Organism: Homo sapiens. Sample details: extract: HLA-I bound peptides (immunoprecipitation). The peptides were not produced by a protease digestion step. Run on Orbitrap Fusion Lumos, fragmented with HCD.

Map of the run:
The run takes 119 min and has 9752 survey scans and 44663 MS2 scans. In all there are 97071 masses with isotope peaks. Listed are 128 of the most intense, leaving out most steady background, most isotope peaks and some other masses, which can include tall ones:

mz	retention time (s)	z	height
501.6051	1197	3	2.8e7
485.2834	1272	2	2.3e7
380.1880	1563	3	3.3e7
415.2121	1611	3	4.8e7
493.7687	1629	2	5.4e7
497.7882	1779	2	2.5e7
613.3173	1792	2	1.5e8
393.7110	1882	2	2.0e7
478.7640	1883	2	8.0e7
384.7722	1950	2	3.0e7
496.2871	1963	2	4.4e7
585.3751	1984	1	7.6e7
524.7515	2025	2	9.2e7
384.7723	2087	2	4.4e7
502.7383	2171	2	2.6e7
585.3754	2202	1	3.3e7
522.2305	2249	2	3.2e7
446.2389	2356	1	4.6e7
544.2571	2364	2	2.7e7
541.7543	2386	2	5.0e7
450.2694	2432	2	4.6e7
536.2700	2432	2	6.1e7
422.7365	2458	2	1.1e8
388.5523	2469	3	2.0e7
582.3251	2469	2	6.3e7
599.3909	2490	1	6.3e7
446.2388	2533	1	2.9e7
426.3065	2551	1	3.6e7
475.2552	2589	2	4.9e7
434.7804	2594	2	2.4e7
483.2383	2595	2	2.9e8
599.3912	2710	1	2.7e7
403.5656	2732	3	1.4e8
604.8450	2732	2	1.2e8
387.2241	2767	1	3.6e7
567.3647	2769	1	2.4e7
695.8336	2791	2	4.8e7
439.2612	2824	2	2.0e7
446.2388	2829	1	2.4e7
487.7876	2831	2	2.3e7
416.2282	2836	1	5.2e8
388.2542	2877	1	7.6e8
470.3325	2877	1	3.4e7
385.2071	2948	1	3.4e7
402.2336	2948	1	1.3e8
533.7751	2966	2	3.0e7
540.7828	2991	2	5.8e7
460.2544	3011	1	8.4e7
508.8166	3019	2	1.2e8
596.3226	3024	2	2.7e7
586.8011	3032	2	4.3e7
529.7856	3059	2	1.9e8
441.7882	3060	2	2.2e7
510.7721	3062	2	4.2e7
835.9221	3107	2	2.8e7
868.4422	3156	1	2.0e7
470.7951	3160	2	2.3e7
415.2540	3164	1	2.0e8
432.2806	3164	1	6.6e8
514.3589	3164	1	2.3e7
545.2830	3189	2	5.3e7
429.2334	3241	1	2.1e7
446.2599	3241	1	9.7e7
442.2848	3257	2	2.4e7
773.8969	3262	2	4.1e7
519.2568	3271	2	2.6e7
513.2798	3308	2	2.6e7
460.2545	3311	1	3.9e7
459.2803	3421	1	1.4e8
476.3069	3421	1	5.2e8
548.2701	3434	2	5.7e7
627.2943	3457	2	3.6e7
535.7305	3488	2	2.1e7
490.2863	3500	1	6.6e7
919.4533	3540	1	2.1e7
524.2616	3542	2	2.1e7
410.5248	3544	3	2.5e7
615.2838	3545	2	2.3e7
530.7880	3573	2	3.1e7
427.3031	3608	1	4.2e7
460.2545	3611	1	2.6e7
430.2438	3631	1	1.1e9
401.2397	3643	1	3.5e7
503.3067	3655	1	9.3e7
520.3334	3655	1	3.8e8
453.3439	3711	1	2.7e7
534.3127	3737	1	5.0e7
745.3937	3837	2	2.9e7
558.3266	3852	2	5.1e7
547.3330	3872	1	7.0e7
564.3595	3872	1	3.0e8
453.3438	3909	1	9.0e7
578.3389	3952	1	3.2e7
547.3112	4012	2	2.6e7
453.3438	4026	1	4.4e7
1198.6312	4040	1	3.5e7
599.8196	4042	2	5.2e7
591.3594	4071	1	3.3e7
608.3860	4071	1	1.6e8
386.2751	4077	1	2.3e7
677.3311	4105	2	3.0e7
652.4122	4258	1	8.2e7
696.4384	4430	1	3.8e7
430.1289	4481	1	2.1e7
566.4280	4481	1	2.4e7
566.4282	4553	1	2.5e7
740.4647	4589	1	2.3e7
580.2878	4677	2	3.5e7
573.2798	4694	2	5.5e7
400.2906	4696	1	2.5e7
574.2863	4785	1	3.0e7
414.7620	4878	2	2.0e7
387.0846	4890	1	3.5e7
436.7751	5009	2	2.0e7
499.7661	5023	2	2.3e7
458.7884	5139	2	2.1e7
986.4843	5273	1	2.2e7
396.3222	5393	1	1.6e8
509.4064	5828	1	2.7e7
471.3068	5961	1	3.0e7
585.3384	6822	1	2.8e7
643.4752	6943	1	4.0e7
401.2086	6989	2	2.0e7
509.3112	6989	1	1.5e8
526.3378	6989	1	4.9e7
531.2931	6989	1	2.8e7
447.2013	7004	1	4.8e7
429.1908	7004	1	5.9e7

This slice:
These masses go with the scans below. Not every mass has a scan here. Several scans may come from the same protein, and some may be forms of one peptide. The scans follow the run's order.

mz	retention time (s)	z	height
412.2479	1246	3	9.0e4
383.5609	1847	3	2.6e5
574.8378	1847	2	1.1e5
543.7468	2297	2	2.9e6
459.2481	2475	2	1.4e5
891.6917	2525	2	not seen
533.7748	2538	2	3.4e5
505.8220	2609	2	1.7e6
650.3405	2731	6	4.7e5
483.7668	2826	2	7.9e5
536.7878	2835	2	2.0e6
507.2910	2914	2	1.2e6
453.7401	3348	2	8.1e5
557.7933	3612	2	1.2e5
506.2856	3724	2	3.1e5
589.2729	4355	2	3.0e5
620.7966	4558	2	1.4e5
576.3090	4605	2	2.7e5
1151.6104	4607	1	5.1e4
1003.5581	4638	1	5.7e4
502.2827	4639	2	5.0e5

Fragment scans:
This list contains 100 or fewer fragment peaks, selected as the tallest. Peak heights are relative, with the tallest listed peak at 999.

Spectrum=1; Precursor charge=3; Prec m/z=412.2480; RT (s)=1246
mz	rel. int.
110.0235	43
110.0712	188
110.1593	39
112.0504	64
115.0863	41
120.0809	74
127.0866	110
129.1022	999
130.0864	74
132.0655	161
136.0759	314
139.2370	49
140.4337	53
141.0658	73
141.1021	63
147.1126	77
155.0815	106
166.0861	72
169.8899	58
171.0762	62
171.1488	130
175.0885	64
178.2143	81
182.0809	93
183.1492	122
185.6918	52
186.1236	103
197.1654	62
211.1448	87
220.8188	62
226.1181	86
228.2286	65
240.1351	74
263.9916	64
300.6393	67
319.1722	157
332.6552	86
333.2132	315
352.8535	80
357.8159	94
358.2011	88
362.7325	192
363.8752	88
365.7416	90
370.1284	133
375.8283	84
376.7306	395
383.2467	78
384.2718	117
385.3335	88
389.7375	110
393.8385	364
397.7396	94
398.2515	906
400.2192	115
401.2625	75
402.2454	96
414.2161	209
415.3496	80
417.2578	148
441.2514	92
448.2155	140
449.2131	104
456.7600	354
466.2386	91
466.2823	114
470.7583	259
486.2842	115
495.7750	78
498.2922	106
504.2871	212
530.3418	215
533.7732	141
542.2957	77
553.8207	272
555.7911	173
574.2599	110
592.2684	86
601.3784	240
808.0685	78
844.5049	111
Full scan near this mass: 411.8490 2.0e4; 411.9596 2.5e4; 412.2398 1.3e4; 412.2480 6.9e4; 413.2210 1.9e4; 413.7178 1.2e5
Assigned peaks: {"147.1126": "y1 +K", "417.2578": "y3 +NR", "530.3418": "y4 +I", "601.3784": "y5 +A", "844.5049": "y7 +DK", "504.2871": "y8^2 +Y", "553.8207": "y9^2 +V", "129.1022": "y1-H2O", "130.0864": "y1-NH3", "495.7750": "y8-NH3^2", "211.1448": "b2-NH3", "136.0759": "Y immonium"}
Sequence: KVYDKAINRK [99%]
Source protein: Nipped-B-like protein (NIPBL, Q6KC79)

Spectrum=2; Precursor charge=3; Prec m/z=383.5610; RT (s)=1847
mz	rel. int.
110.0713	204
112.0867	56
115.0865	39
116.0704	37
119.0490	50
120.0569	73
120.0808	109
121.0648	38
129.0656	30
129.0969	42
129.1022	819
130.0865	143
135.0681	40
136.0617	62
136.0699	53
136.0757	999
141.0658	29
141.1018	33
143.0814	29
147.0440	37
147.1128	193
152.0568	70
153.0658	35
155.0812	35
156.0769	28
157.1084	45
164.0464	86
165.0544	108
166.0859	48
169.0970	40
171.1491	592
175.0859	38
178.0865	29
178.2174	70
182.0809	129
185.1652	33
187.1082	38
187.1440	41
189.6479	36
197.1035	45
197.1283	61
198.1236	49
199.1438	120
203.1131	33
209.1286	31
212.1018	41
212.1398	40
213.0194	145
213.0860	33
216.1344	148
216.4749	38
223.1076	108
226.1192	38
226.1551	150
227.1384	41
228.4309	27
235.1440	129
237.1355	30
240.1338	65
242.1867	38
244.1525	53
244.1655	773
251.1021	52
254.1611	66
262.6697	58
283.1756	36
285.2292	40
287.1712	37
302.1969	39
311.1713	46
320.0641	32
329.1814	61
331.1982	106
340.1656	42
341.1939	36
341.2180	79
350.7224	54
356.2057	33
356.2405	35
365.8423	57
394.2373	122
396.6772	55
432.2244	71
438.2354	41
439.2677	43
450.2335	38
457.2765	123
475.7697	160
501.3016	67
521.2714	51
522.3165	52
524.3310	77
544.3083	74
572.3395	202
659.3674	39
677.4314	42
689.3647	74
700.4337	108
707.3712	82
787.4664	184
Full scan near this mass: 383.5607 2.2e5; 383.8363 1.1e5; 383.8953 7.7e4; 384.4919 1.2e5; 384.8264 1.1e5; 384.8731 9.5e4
Assigned peaks: {"147.1128": "y1 +K", "244.1655": "y2 +P", "501.3016": "y5 +ASV", "572.3395": "y6 +A", "700.4337": "y7 +K", "350.7224": "y7^2", "787.4664": "y8 +S", "394.2373": "y8^2", "475.7697": "y9^2 +Y", "199.1438": "b2 +VV", "129.1022": "y1-H2O", "130.0865": "y1-NH3", "226.1551": "y2-H2O", "227.1384": "y2-NH3", "171.1491": "a2", "287.1712": "internal SKA", "329.1814": "internal AASV", "450.2335": "internal YSKA", "136.0757": "Y immonium"}
Sequence: VVYSKAASVPK [99%]
Source protein: Eukaryotic translation initiation factor 5 (EIF5, P55010)

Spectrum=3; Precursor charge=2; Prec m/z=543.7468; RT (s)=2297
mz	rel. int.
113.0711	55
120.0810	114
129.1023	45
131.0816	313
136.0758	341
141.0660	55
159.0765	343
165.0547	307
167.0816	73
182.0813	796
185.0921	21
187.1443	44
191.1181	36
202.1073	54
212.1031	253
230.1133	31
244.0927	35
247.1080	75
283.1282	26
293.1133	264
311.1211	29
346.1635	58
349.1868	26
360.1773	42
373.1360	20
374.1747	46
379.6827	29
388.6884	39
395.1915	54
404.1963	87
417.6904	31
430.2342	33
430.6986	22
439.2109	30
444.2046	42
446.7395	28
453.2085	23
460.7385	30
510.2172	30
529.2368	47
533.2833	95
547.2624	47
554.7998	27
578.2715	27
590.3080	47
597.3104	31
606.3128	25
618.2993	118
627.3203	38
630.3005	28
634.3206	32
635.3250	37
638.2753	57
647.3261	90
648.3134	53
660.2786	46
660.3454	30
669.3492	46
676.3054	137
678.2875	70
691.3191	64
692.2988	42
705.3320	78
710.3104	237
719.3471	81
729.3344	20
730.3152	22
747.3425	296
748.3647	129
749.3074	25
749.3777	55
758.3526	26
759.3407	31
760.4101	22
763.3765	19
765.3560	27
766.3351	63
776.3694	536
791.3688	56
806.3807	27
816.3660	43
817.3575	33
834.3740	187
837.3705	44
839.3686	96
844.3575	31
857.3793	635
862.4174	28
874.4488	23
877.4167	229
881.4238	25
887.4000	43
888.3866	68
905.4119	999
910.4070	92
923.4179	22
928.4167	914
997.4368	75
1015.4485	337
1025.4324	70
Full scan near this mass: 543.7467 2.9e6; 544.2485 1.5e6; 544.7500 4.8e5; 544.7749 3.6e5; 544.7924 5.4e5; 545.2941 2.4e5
Assigned peaks: {"182.0813": "y1 +Y", "311.1211": "y2 +E", "710.3104": "y5 +RNE", "857.3793": "y6 +F", "928.4167": "y7 +A", "1015.4485": "y8 +S", "159.0765": "b2 +AS", "230.1133": "b3 +A", "533.2833": "b5 +FR", "647.3261": "b6 +N", "776.3694": "b7 +E", "388.6884": "b7^2", "905.4119": "b8 +E", "453.2085": "b8^2", "293.1133": "y2-H2O", "692.2988": "y5-H2O", "839.3686": "y6-H2O", "910.4070": "y7-H2O", "997.4368": "y8-H2O", "141.0660": "b2-H2O", "212.1031": "b3-H2O", "630.3005": "b6-NH3", "758.3526": "b7-H2O", "759.3407": "b7-NH3", "379.6827": "b7-H2O^2", "887.4000": "b8-H2O", "888.3866": "b8-NH3", "444.2046": "b8-H2O^2", "131.0816": "a2", "877.4167": "a8", "244.0927": "internal NE", "373.1360": "internal NEE", "529.2368": "internal RNEE", "547.2624": "internal FRNE", "120.0810": "F immonium", "136.0758": "Y immonium"}
Sequence: ASAFRNEEY [99%]
Source protein: Alpha-1-acid glycoprotein 1 (ORM1, P02763) (or a close relative)

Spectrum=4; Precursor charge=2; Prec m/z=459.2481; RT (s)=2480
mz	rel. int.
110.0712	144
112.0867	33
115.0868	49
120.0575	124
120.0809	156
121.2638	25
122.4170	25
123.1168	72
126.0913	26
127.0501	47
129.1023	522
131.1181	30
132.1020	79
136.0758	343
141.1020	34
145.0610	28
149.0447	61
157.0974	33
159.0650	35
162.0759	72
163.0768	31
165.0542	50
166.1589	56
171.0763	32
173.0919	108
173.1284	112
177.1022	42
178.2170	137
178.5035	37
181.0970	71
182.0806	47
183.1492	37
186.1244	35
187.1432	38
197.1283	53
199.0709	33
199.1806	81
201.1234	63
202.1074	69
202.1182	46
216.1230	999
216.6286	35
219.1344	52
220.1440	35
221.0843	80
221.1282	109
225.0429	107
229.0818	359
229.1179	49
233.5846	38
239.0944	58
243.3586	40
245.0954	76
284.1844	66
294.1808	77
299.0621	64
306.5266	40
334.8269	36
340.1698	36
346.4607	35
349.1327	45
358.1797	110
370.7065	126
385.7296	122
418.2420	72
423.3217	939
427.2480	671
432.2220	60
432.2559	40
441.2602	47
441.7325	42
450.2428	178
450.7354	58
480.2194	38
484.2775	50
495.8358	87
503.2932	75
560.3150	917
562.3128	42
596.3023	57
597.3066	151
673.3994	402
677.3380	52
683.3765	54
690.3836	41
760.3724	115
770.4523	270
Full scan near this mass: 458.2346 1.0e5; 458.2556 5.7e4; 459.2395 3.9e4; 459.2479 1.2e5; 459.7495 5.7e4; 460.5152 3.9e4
Assigned peaks: {"132.1020": "y1 +L", "219.1344": "y2 +S", "503.2932": "y5 +GRA", "560.3150": "y6 +G", "673.3994": "y7 +L", "770.4523": "y8 +P", "385.7296": "y8^2", "245.0954": "b2 +M(ox)P", "358.1797": "b3 +L", "201.1234": "y2-H2O", "181.0970": "b2-CH4SO", "294.1808": "b3-CH4SO", "340.1698": "b3-H2O", "427.2480": "parent-CH4SO^2", "450.2428": "parent-H2O^2", "450.7354": "parent-NH3^2", "112.0867": "R-NH3 immonium"}
Sequence: M(ox)PLGGRASL [99%]
Source protein: IQ domain-containing protein E (IQCE, Q6IPM2)

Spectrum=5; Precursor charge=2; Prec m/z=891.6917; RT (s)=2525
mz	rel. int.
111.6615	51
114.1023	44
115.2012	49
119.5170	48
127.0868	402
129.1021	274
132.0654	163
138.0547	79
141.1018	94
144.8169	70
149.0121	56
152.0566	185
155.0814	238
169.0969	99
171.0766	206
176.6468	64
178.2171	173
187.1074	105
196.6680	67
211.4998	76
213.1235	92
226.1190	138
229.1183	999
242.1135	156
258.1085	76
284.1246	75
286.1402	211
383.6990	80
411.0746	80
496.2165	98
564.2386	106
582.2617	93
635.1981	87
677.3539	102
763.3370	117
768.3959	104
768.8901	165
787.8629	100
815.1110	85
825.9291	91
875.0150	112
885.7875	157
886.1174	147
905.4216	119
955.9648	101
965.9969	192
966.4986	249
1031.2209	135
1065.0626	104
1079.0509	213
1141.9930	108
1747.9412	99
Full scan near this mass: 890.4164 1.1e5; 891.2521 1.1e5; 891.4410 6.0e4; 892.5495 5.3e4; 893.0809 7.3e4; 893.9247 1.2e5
Assigned peaks: -
Sequence: no peptide assigned

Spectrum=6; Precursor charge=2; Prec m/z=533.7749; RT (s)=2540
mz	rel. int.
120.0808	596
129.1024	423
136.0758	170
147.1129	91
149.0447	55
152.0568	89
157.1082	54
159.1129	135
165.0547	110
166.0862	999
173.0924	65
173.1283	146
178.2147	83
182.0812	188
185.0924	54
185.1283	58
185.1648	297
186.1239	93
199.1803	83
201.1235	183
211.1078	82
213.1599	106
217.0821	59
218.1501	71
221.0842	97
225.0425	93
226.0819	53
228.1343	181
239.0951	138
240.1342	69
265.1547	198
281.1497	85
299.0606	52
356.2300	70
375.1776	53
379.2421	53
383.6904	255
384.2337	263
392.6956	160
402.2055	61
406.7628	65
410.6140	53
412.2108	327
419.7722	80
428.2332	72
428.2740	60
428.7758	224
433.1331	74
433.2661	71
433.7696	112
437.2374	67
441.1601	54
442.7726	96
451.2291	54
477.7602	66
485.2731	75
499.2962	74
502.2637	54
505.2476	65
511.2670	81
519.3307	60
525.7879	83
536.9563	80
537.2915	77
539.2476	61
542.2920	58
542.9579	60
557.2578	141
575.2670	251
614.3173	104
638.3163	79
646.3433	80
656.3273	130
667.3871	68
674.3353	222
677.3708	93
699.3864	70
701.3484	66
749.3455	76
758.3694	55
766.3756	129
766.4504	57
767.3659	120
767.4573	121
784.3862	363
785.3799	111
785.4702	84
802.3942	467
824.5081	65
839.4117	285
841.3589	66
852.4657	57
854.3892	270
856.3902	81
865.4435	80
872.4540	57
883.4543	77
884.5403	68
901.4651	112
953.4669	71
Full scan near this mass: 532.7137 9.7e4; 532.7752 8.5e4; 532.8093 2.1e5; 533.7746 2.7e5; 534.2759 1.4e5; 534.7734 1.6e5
Assigned peaks: {"166.0862": "y1 +F", "265.1547": "y2 +V", "839.4117": "y7", "228.1343": "b2 +VQ", "356.2300": "b3 +K", "485.2731": "b4 +E", "614.3173": "b5 +E", "701.3484": "b6 +S", "802.3942": "b7 +T", "901.4651": "b8 +V", "451.2291": "b8^2", "211.1078": "b2-NH3", "784.3862": "b7-H2O", "785.3799": "b7-NH3", "392.6956": "b7-H2O^2", "883.4543": "b8-H2O", "120.0808": "F immonium"}
Sequence: VQKEESTVF [99%]
Source protein: Myotubularin-related protein 5 (SBF1, O95248)

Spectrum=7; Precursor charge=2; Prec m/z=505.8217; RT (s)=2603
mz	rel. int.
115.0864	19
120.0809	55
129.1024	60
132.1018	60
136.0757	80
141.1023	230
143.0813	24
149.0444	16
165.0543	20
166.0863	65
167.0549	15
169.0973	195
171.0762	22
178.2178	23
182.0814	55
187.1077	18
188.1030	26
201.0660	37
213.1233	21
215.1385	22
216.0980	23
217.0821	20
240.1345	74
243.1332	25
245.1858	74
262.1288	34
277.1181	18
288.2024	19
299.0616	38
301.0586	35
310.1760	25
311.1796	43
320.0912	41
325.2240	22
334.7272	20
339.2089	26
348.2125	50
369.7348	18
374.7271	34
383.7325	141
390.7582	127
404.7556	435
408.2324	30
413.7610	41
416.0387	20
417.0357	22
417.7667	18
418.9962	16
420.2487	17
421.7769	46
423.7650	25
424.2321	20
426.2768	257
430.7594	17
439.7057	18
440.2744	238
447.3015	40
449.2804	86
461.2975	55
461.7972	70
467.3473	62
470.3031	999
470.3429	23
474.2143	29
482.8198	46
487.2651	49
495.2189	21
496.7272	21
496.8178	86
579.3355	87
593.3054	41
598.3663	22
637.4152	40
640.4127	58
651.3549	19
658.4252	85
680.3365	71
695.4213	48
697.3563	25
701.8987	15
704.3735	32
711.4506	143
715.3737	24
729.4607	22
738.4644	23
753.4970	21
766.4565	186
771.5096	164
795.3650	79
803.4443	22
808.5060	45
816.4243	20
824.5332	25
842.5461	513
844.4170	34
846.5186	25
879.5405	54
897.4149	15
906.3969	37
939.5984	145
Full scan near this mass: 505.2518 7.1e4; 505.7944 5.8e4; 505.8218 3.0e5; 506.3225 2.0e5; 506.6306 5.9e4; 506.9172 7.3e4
Assigned peaks: {"132.1018": "y1 +L", "245.1858": "y2 +I", "658.4252": "y5 +RKE", "771.5096": "y6 +I", "842.5461": "y7 +A", "421.7769": "y7^2", "939.5984": "y8 +P", "470.3031": "y8^2", "169.0973": "b2 +AP", "240.1345": "b3 +A", "637.4152": "b6 +IRK", "766.4565": "b7 +E", "383.7325": "b7^2", "879.5405": "b8 +I", "440.2744": "b8^2", "640.4127": "y5-H2O", "753.4970": "y6-H2O", "824.5332": "y7-H2O", "461.2975": "y8-H2O^2", "374.7271": "b7-H2O^2", "141.1023": "a2", "738.4644": "a7", "496.8178": "parent-H2O^2", "215.1385": "internal EI-CO", "243.1332": "internal EI", "695.4213": "internal PAIRKE"}
Sequence: APAIRKEIL [95%]
Source protein: Phospholipid phosphatase 3 (PLPP3, O14495)

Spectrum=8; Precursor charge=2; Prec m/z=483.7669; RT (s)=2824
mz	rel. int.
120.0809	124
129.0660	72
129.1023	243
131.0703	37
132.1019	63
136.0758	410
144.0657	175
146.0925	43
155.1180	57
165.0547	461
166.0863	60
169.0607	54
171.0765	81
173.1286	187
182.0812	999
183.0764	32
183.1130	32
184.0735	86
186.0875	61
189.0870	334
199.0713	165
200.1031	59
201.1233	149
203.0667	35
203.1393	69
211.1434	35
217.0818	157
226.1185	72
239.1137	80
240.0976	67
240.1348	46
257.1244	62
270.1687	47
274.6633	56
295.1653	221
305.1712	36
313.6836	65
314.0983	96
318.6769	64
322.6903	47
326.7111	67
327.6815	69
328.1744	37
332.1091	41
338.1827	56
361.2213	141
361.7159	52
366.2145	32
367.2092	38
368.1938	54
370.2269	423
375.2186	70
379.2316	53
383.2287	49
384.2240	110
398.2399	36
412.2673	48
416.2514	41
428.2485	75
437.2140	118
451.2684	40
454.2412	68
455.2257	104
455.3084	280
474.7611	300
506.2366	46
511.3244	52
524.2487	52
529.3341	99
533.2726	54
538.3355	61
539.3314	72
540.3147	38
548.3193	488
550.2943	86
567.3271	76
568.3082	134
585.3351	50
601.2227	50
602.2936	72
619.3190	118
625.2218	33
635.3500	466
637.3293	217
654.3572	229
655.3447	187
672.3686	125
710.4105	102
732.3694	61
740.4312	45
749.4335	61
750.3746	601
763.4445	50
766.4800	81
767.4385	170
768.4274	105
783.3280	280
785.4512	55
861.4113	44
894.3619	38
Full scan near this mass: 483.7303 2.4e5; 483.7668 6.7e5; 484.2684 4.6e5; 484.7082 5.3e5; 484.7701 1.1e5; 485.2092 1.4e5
Assigned peaks: {"182.0812": "y1 +Y", "295.1653": "y2 +L", "710.4105": "y6", "257.1244": "b2 +QQ", "585.3351": "b5 +KSI", "672.3686": "b6 +S", "785.4512": "b7 +L", "239.1137": "b2-H2O", "240.0976": "b2-NH3", "367.2092": "b3-H2O", "368.1938": "b3-NH3", "454.2412": "b4-H2O", "455.2257": "b4-NH3", "567.3271": "b5-H2O", "568.3082": "b5-NH3", "654.3572": "b6-H2O", "655.3447": "b6-NH3", "327.6815": "b6-H2O^2", "328.1744": "b6-NH3^2", "767.4385": "b7-H2O", "768.4274": "b7-NH3", "384.2240": "b7-H2O^2", "474.7611": "parent-H2O^2", "416.2514": "internal KSIS", "136.0758": "Y immonium"}
Sequence: QQKSISLY [98%]
Source protein: Transmembrane protein 131 (TMEM131, Q92545)

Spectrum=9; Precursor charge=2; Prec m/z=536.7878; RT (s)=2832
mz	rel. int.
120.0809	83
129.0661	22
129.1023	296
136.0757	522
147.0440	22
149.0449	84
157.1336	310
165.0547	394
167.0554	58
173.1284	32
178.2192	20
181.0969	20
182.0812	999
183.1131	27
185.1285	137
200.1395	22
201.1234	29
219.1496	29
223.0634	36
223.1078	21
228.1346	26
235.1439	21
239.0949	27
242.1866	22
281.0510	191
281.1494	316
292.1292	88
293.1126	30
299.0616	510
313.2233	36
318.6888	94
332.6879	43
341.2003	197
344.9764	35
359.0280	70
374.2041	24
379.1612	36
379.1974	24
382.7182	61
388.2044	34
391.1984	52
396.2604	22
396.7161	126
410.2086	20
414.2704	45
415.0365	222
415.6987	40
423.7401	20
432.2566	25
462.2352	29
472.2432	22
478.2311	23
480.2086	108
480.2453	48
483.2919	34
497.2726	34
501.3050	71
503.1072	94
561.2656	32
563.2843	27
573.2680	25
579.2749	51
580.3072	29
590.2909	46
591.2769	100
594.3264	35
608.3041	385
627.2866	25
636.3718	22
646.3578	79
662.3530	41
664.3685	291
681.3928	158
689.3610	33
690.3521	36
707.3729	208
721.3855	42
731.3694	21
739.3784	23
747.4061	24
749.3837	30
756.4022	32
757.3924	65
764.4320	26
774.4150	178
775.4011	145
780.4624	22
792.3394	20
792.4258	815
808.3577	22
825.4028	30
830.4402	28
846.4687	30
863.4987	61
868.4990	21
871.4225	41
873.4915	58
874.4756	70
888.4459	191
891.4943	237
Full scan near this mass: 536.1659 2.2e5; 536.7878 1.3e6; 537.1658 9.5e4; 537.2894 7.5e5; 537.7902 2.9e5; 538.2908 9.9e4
Assigned peaks: {"182.0812": "y1 +Y", "281.1494": "y2 +V", "888.4459": "y7", "185.1285": "b2 +AL", "313.2233": "b3 +K", "414.2704": "b4 +T", "501.3050": "b5 +S", "664.3685": "b6 +Y", "332.6879": "b6^2", "792.4258": "b7 +Q", "396.7161": "b7^2", "891.4943": "b8 +V", "391.1984": "y3-H2O", "871.4225": "y7-NH3", "396.2604": "b4-H2O", "483.2919": "b5-H2O", "646.3578": "b6-H2O", "774.4150": "b7-H2O", "775.4011": "b7-NH3", "388.2044": "b7-NH3^2", "873.4915": "b8-H2O", "874.4756": "b8-NH3", "157.1336": "a2", "636.3718": "a6", "764.4320": "a7", "863.4987": "a8", "200.1395": "internal QV-CO", "228.1346": "internal QV", "242.1866": "internal LK", "292.1292": "internal YQ", "379.1612": "internal SYQ", "478.2311": "internal SYQV", "480.2086": "internal TSYQ", "480.2453": "internal KTSY", "136.0757": "Y immonium"}
Sequence: ALKTSYQVY [99%]
Source protein: Scavenger receptor cysteine-rich type 1 protein M130 (CD163, Q86VB7)

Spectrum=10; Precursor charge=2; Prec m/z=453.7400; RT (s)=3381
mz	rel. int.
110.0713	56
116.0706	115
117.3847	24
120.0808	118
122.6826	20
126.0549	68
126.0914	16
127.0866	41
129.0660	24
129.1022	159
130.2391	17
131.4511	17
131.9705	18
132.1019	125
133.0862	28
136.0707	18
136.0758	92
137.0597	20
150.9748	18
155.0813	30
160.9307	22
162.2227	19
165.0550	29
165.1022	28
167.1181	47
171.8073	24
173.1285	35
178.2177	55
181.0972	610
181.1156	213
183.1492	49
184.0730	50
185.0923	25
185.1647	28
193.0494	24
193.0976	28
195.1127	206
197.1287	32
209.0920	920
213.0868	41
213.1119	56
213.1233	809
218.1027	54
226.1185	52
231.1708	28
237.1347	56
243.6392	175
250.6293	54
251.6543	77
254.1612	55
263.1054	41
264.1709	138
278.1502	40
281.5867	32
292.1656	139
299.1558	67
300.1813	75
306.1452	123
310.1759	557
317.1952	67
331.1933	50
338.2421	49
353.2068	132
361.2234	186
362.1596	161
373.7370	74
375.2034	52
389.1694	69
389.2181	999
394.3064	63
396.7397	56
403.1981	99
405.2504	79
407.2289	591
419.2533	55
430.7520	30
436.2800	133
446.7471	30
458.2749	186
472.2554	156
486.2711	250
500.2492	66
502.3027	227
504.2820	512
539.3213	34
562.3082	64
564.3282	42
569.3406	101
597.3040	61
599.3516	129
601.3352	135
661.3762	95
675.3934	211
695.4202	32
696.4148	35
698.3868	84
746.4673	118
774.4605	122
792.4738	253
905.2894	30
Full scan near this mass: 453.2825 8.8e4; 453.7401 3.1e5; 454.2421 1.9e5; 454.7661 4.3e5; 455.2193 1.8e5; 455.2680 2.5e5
Assigned peaks: {"116.0706": "y1 +P", "213.1233": "y2 +P", "310.1759": "y3 +P", "407.2289": "y4 +P", "504.2820": "y5 +P", "601.3352": "y6 +P", "698.3868": "y7 +P", "209.0920": "b2 +(pyro)-QP", "306.1452": "b3 +P", "403.1981": "b4 +P", "500.2492": "b5 +P", "597.3040": "b6 +P", "195.1127": "y2-H2O", "292.1656": "y3-H2O", "389.2181": "y4-H2O", "181.0972": "a2", "278.1502": "a3", "375.2034": "a4", "472.2554": "a5", "486.2711": "internal PPPPP"}
Sequence: (pyro)-QPPPPPPPP [99%]
Source protein: Huntingtin (HTT, P42858) (or a close relative)

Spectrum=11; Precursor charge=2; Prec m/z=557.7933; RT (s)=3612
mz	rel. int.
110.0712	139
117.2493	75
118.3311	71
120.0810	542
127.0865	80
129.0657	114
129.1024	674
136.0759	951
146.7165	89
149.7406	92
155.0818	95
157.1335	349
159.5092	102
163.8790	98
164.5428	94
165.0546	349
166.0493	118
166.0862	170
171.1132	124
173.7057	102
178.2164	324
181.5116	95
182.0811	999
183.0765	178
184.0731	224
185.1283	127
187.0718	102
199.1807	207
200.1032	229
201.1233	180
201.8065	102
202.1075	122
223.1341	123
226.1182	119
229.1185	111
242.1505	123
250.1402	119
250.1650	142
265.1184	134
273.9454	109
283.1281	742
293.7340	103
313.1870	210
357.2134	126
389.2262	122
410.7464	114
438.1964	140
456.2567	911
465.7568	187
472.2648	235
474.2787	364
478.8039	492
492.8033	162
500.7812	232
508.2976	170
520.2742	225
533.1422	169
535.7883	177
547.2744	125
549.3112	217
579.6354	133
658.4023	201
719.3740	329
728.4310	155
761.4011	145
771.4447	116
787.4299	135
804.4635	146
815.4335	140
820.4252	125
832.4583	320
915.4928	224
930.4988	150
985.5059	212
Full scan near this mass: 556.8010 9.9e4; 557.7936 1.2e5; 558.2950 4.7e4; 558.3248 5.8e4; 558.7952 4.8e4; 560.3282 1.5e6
Assigned peaks: {"182.0811": "y1 +Y", "283.1281": "y2 +T", "200.1032": "b2 +AQ", "313.1870": "b3 +L", "719.3740": "b6 +KDY", "832.4583": "b7 +I", "265.1184": "y2-H2O", "183.0765": "b2-NH3", "815.4335": "b7-NH3", "804.4635": "a7", "357.2134": "internal LKD", "520.2742": "internal LKDY", "136.0759": "Y immonium"}
Sequence: AQLKDYITY [98%]
Source protein: Trafficking protein particle complex subunit 11 (TRAPPC11, Q7Z392)

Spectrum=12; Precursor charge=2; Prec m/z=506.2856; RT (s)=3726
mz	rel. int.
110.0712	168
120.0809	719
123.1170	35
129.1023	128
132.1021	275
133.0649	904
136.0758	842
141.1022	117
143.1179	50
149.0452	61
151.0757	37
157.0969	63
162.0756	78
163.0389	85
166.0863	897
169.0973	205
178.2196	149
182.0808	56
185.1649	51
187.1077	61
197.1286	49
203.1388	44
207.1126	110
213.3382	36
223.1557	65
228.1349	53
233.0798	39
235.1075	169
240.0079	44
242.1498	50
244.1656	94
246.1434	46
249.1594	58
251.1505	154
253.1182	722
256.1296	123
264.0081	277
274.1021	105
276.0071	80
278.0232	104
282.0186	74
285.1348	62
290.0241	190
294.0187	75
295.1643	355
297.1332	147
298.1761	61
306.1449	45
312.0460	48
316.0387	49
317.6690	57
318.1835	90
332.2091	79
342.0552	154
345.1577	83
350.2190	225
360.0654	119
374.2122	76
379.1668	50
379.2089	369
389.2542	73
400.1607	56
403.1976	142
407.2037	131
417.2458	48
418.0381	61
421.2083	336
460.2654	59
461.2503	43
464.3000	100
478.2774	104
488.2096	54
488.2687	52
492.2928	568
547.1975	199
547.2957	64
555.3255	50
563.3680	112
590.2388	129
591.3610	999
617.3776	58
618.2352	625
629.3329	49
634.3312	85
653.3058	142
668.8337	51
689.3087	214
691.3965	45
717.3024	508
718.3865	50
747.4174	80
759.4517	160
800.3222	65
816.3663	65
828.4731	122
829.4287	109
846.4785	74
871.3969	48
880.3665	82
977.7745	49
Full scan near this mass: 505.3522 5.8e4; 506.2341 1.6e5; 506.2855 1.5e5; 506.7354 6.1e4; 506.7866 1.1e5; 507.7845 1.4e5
Assigned peaks: {"166.0863": "y1 +F", "253.1182": "y2 +S", "421.2083": "y4 +PA", "242.1498": "b2 +IQ", "379.2089": "b3 +H", "492.2928": "b4 +L", "591.3610": "b5 +V", "759.4517": "b7 +PA", "846.4785": "b8 +S", "235.1075": "y2-H2O", "306.1449": "y3-H2O", "403.1976": "y4-H2O", "828.4731": "b8-H2O", "464.3000": "a4", "563.3680": "a5", "256.1296": "internal PAS", "350.2190": "internal HLV", "478.2774": "internal QHLV", "110.0712": "H immonium", "120.0809": "F immonium"}
Sequence: IQHLVPASF [99%]
Source protein: Mini-chromosome maintenance complex-binding protein (MCMBP, Q9BTE3)

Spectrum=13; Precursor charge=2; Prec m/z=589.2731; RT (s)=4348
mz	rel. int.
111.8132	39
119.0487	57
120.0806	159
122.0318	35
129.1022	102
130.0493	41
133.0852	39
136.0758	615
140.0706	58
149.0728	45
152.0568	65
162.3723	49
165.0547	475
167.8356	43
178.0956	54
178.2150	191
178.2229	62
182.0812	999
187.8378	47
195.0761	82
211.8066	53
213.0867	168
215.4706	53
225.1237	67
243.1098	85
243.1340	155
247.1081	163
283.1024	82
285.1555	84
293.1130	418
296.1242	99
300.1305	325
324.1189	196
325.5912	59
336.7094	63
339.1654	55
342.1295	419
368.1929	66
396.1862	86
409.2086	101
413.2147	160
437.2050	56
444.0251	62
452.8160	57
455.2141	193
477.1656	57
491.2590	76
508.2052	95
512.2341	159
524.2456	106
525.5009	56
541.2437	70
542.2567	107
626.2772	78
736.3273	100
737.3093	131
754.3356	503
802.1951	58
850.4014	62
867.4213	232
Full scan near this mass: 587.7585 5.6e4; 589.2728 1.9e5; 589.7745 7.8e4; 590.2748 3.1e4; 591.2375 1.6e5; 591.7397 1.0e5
Assigned peaks: {"182.0812": "y1 +Y", "213.0867": "b2 +(pyro)-QT", "342.1295": "b3 +E", "455.2141": "b4 +L", "512.2341": "b5 +G", "626.2772": "b6 +N", "754.3356": "b7 +Q", "867.4213": "b8 +L", "293.1130": "y2-H2O", "195.0761": "b2-H2O", "324.1189": "b3-H2O", "437.2050": "b4-H2O", "736.3273": "b7-H2O", "737.3093": "b7-NH3", "850.4014": "b8-NH3", "225.1237": "internal EL-H2O", "243.1098": "internal NQ", "243.1340": "internal EL", "285.1555": "internal LGN", "300.1305": "internal GNQ", "413.2147": "internal LGNQ", "136.0758": "Y immonium"}
Sequence: (pyro)-QTELGNQLEY [99%]
Source protein: Serine/threonine-protein kinase TAO2 (TAOK2, Q9UL54)

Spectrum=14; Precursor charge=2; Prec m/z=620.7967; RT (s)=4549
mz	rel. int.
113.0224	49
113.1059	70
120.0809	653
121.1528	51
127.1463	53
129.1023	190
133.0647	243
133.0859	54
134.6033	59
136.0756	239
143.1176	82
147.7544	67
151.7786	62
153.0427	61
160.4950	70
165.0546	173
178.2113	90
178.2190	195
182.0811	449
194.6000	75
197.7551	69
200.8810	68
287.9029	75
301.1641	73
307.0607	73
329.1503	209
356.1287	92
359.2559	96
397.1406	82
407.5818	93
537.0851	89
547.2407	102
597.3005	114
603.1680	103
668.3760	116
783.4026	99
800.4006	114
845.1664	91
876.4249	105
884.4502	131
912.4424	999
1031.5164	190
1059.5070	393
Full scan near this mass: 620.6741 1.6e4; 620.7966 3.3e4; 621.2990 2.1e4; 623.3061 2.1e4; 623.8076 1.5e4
Assigned peaks: {"182.0811": "y1 +Y", "329.1503": "y2 +F", "800.4006": "y6", "597.3005": "b5", "783.4026": "b7 +VS", "912.4424": "b8 +E", "1059.5070": "b9 +F", "884.4502": "a8", "1031.5164": "a9", "120.0809": "F immonium", "136.0756": "Y immonium"}
Sequence: (pyro)-QLDTRVSEFY [99%]
Source protein: Probable bifunctional dTTP/UTP pyrophosphatase/methyltransferase protein (ASMTL, O95671)

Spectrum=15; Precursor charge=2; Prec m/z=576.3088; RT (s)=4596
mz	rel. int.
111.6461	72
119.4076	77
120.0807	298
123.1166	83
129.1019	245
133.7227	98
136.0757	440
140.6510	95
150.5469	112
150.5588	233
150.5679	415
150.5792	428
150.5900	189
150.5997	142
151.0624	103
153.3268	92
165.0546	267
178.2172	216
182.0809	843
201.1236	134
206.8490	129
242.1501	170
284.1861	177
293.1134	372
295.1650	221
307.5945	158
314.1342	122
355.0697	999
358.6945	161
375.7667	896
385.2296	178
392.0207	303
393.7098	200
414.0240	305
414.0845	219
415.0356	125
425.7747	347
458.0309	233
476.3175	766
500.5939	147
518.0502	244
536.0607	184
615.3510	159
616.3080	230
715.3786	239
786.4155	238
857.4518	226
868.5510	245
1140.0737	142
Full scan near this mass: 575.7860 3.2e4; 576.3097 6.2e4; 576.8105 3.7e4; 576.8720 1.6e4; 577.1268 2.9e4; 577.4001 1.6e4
Assigned peaks: {"182.0809": "y1 +Y", "295.1650": "y2 +L", "242.1501": "b2 +IQ", "616.3080": "b5 +NPY", "715.3786": "b6 +V", "786.4155": "b7 +A", "857.4518": "b8 +A", "615.3510": "internal PYVAAL", "136.0757": "Y immonium"}
Sequence: IQNPYVAALY [99%]
Source protein: Phospholipid phosphatase 3 (PLPP3, O14495)

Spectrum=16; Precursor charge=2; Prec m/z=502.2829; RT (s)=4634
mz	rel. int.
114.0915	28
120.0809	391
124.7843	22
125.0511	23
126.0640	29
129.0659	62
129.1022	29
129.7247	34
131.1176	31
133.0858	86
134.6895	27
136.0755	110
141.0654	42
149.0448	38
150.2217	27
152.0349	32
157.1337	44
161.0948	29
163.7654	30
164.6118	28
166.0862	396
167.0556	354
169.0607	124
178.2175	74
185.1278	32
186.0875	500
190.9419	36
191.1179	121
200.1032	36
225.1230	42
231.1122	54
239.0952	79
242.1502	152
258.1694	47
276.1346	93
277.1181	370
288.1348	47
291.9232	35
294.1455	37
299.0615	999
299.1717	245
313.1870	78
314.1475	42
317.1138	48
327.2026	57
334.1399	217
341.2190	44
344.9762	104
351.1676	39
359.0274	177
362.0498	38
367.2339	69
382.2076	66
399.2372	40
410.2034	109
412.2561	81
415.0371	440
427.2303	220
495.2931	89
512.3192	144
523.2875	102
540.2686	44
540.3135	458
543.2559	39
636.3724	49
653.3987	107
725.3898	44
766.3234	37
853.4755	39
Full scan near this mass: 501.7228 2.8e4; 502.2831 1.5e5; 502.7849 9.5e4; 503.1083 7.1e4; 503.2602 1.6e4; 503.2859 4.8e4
Assigned peaks: {"166.0862": "y1 +F", "294.1455": "y2 +Q", "351.1676": "y3 +G", "242.1502": "b2 +IQ", "313.1870": "b3 +A", "427.2303": "b4 +N", "540.3135": "b5 +L", "653.3987": "b6 +I", "276.1346": "y2-H2O", "277.1181": "y2-NH3", "334.1399": "y3-NH3", "225.1230": "b2-NH3", "410.2034": "b4-NH3", "523.2875": "b5-NH3", "636.3724": "b6-NH3", "399.2372": "a4", "512.3192": "a5", "299.1717": "internal ANL", "314.1475": "internal QAN", "341.2190": "internal NLI", "412.2561": "internal ANLI", "120.0809": "F immonium"}
Sequence: IQANLIGQF [99%]
Source protein: T-complex protein 11-like protein 2 (TCP11L2, Q8N4U5)

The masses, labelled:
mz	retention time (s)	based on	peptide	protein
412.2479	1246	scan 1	KVYDKAINRK	NIPBL
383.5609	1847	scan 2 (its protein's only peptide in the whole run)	VVYSKAASVPK	EIF5 (rests on one peptide)
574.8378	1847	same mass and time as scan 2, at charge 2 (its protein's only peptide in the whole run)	VVYSKAASVPK	EIF5 (rests on one peptide)
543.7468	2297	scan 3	ASAFRNEEY	ORM1 (or a close relative)
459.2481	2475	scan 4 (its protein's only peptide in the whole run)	M(ox)PLGGRASL	IQCE (rests on one peptide)
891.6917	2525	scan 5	no label	-
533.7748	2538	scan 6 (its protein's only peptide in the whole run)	VQKEESTVF	SBF1 (rests on one peptide)
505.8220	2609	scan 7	APAIRKEIL	PLPP3
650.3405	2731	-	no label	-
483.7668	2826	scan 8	QQKSISLY	TMEM131
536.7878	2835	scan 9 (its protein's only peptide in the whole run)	ALKTSYQVY	CD163 (rests on one peptide)
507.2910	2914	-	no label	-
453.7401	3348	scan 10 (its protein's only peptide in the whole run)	(pyro)-QPPPPPPPP	HTT (or a close relative) (rests on one peptide)
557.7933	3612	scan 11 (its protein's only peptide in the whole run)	AQLKDYITY	TRAPPC11 (rests on one peptide)
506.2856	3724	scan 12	IQHLVPASF	MCMBP
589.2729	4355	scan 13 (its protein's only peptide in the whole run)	(pyro)-QTELGNQLEY	TAOK2 (rests on one peptide)
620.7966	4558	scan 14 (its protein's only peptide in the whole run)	(pyro)-QLDTRVSEFY	ASMTL (rests on one peptide)
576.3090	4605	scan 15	IQNPYVAALY	PLPP3
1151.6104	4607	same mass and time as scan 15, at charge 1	IQNPYVAALY	PLPP3
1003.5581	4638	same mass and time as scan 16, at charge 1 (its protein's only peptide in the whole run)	IQANLIGQF	TCP11L2 (rests on one peptide)
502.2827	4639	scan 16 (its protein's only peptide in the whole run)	IQANLIGQF	TCP11L2 (rests on one peptide)

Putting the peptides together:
- Scans 7 and 15: 2 peptides of Phospholipid phosphatase 3 (PLPP3, O14495). These scans cover residues 118-127 and 288-296 of its 311 residues.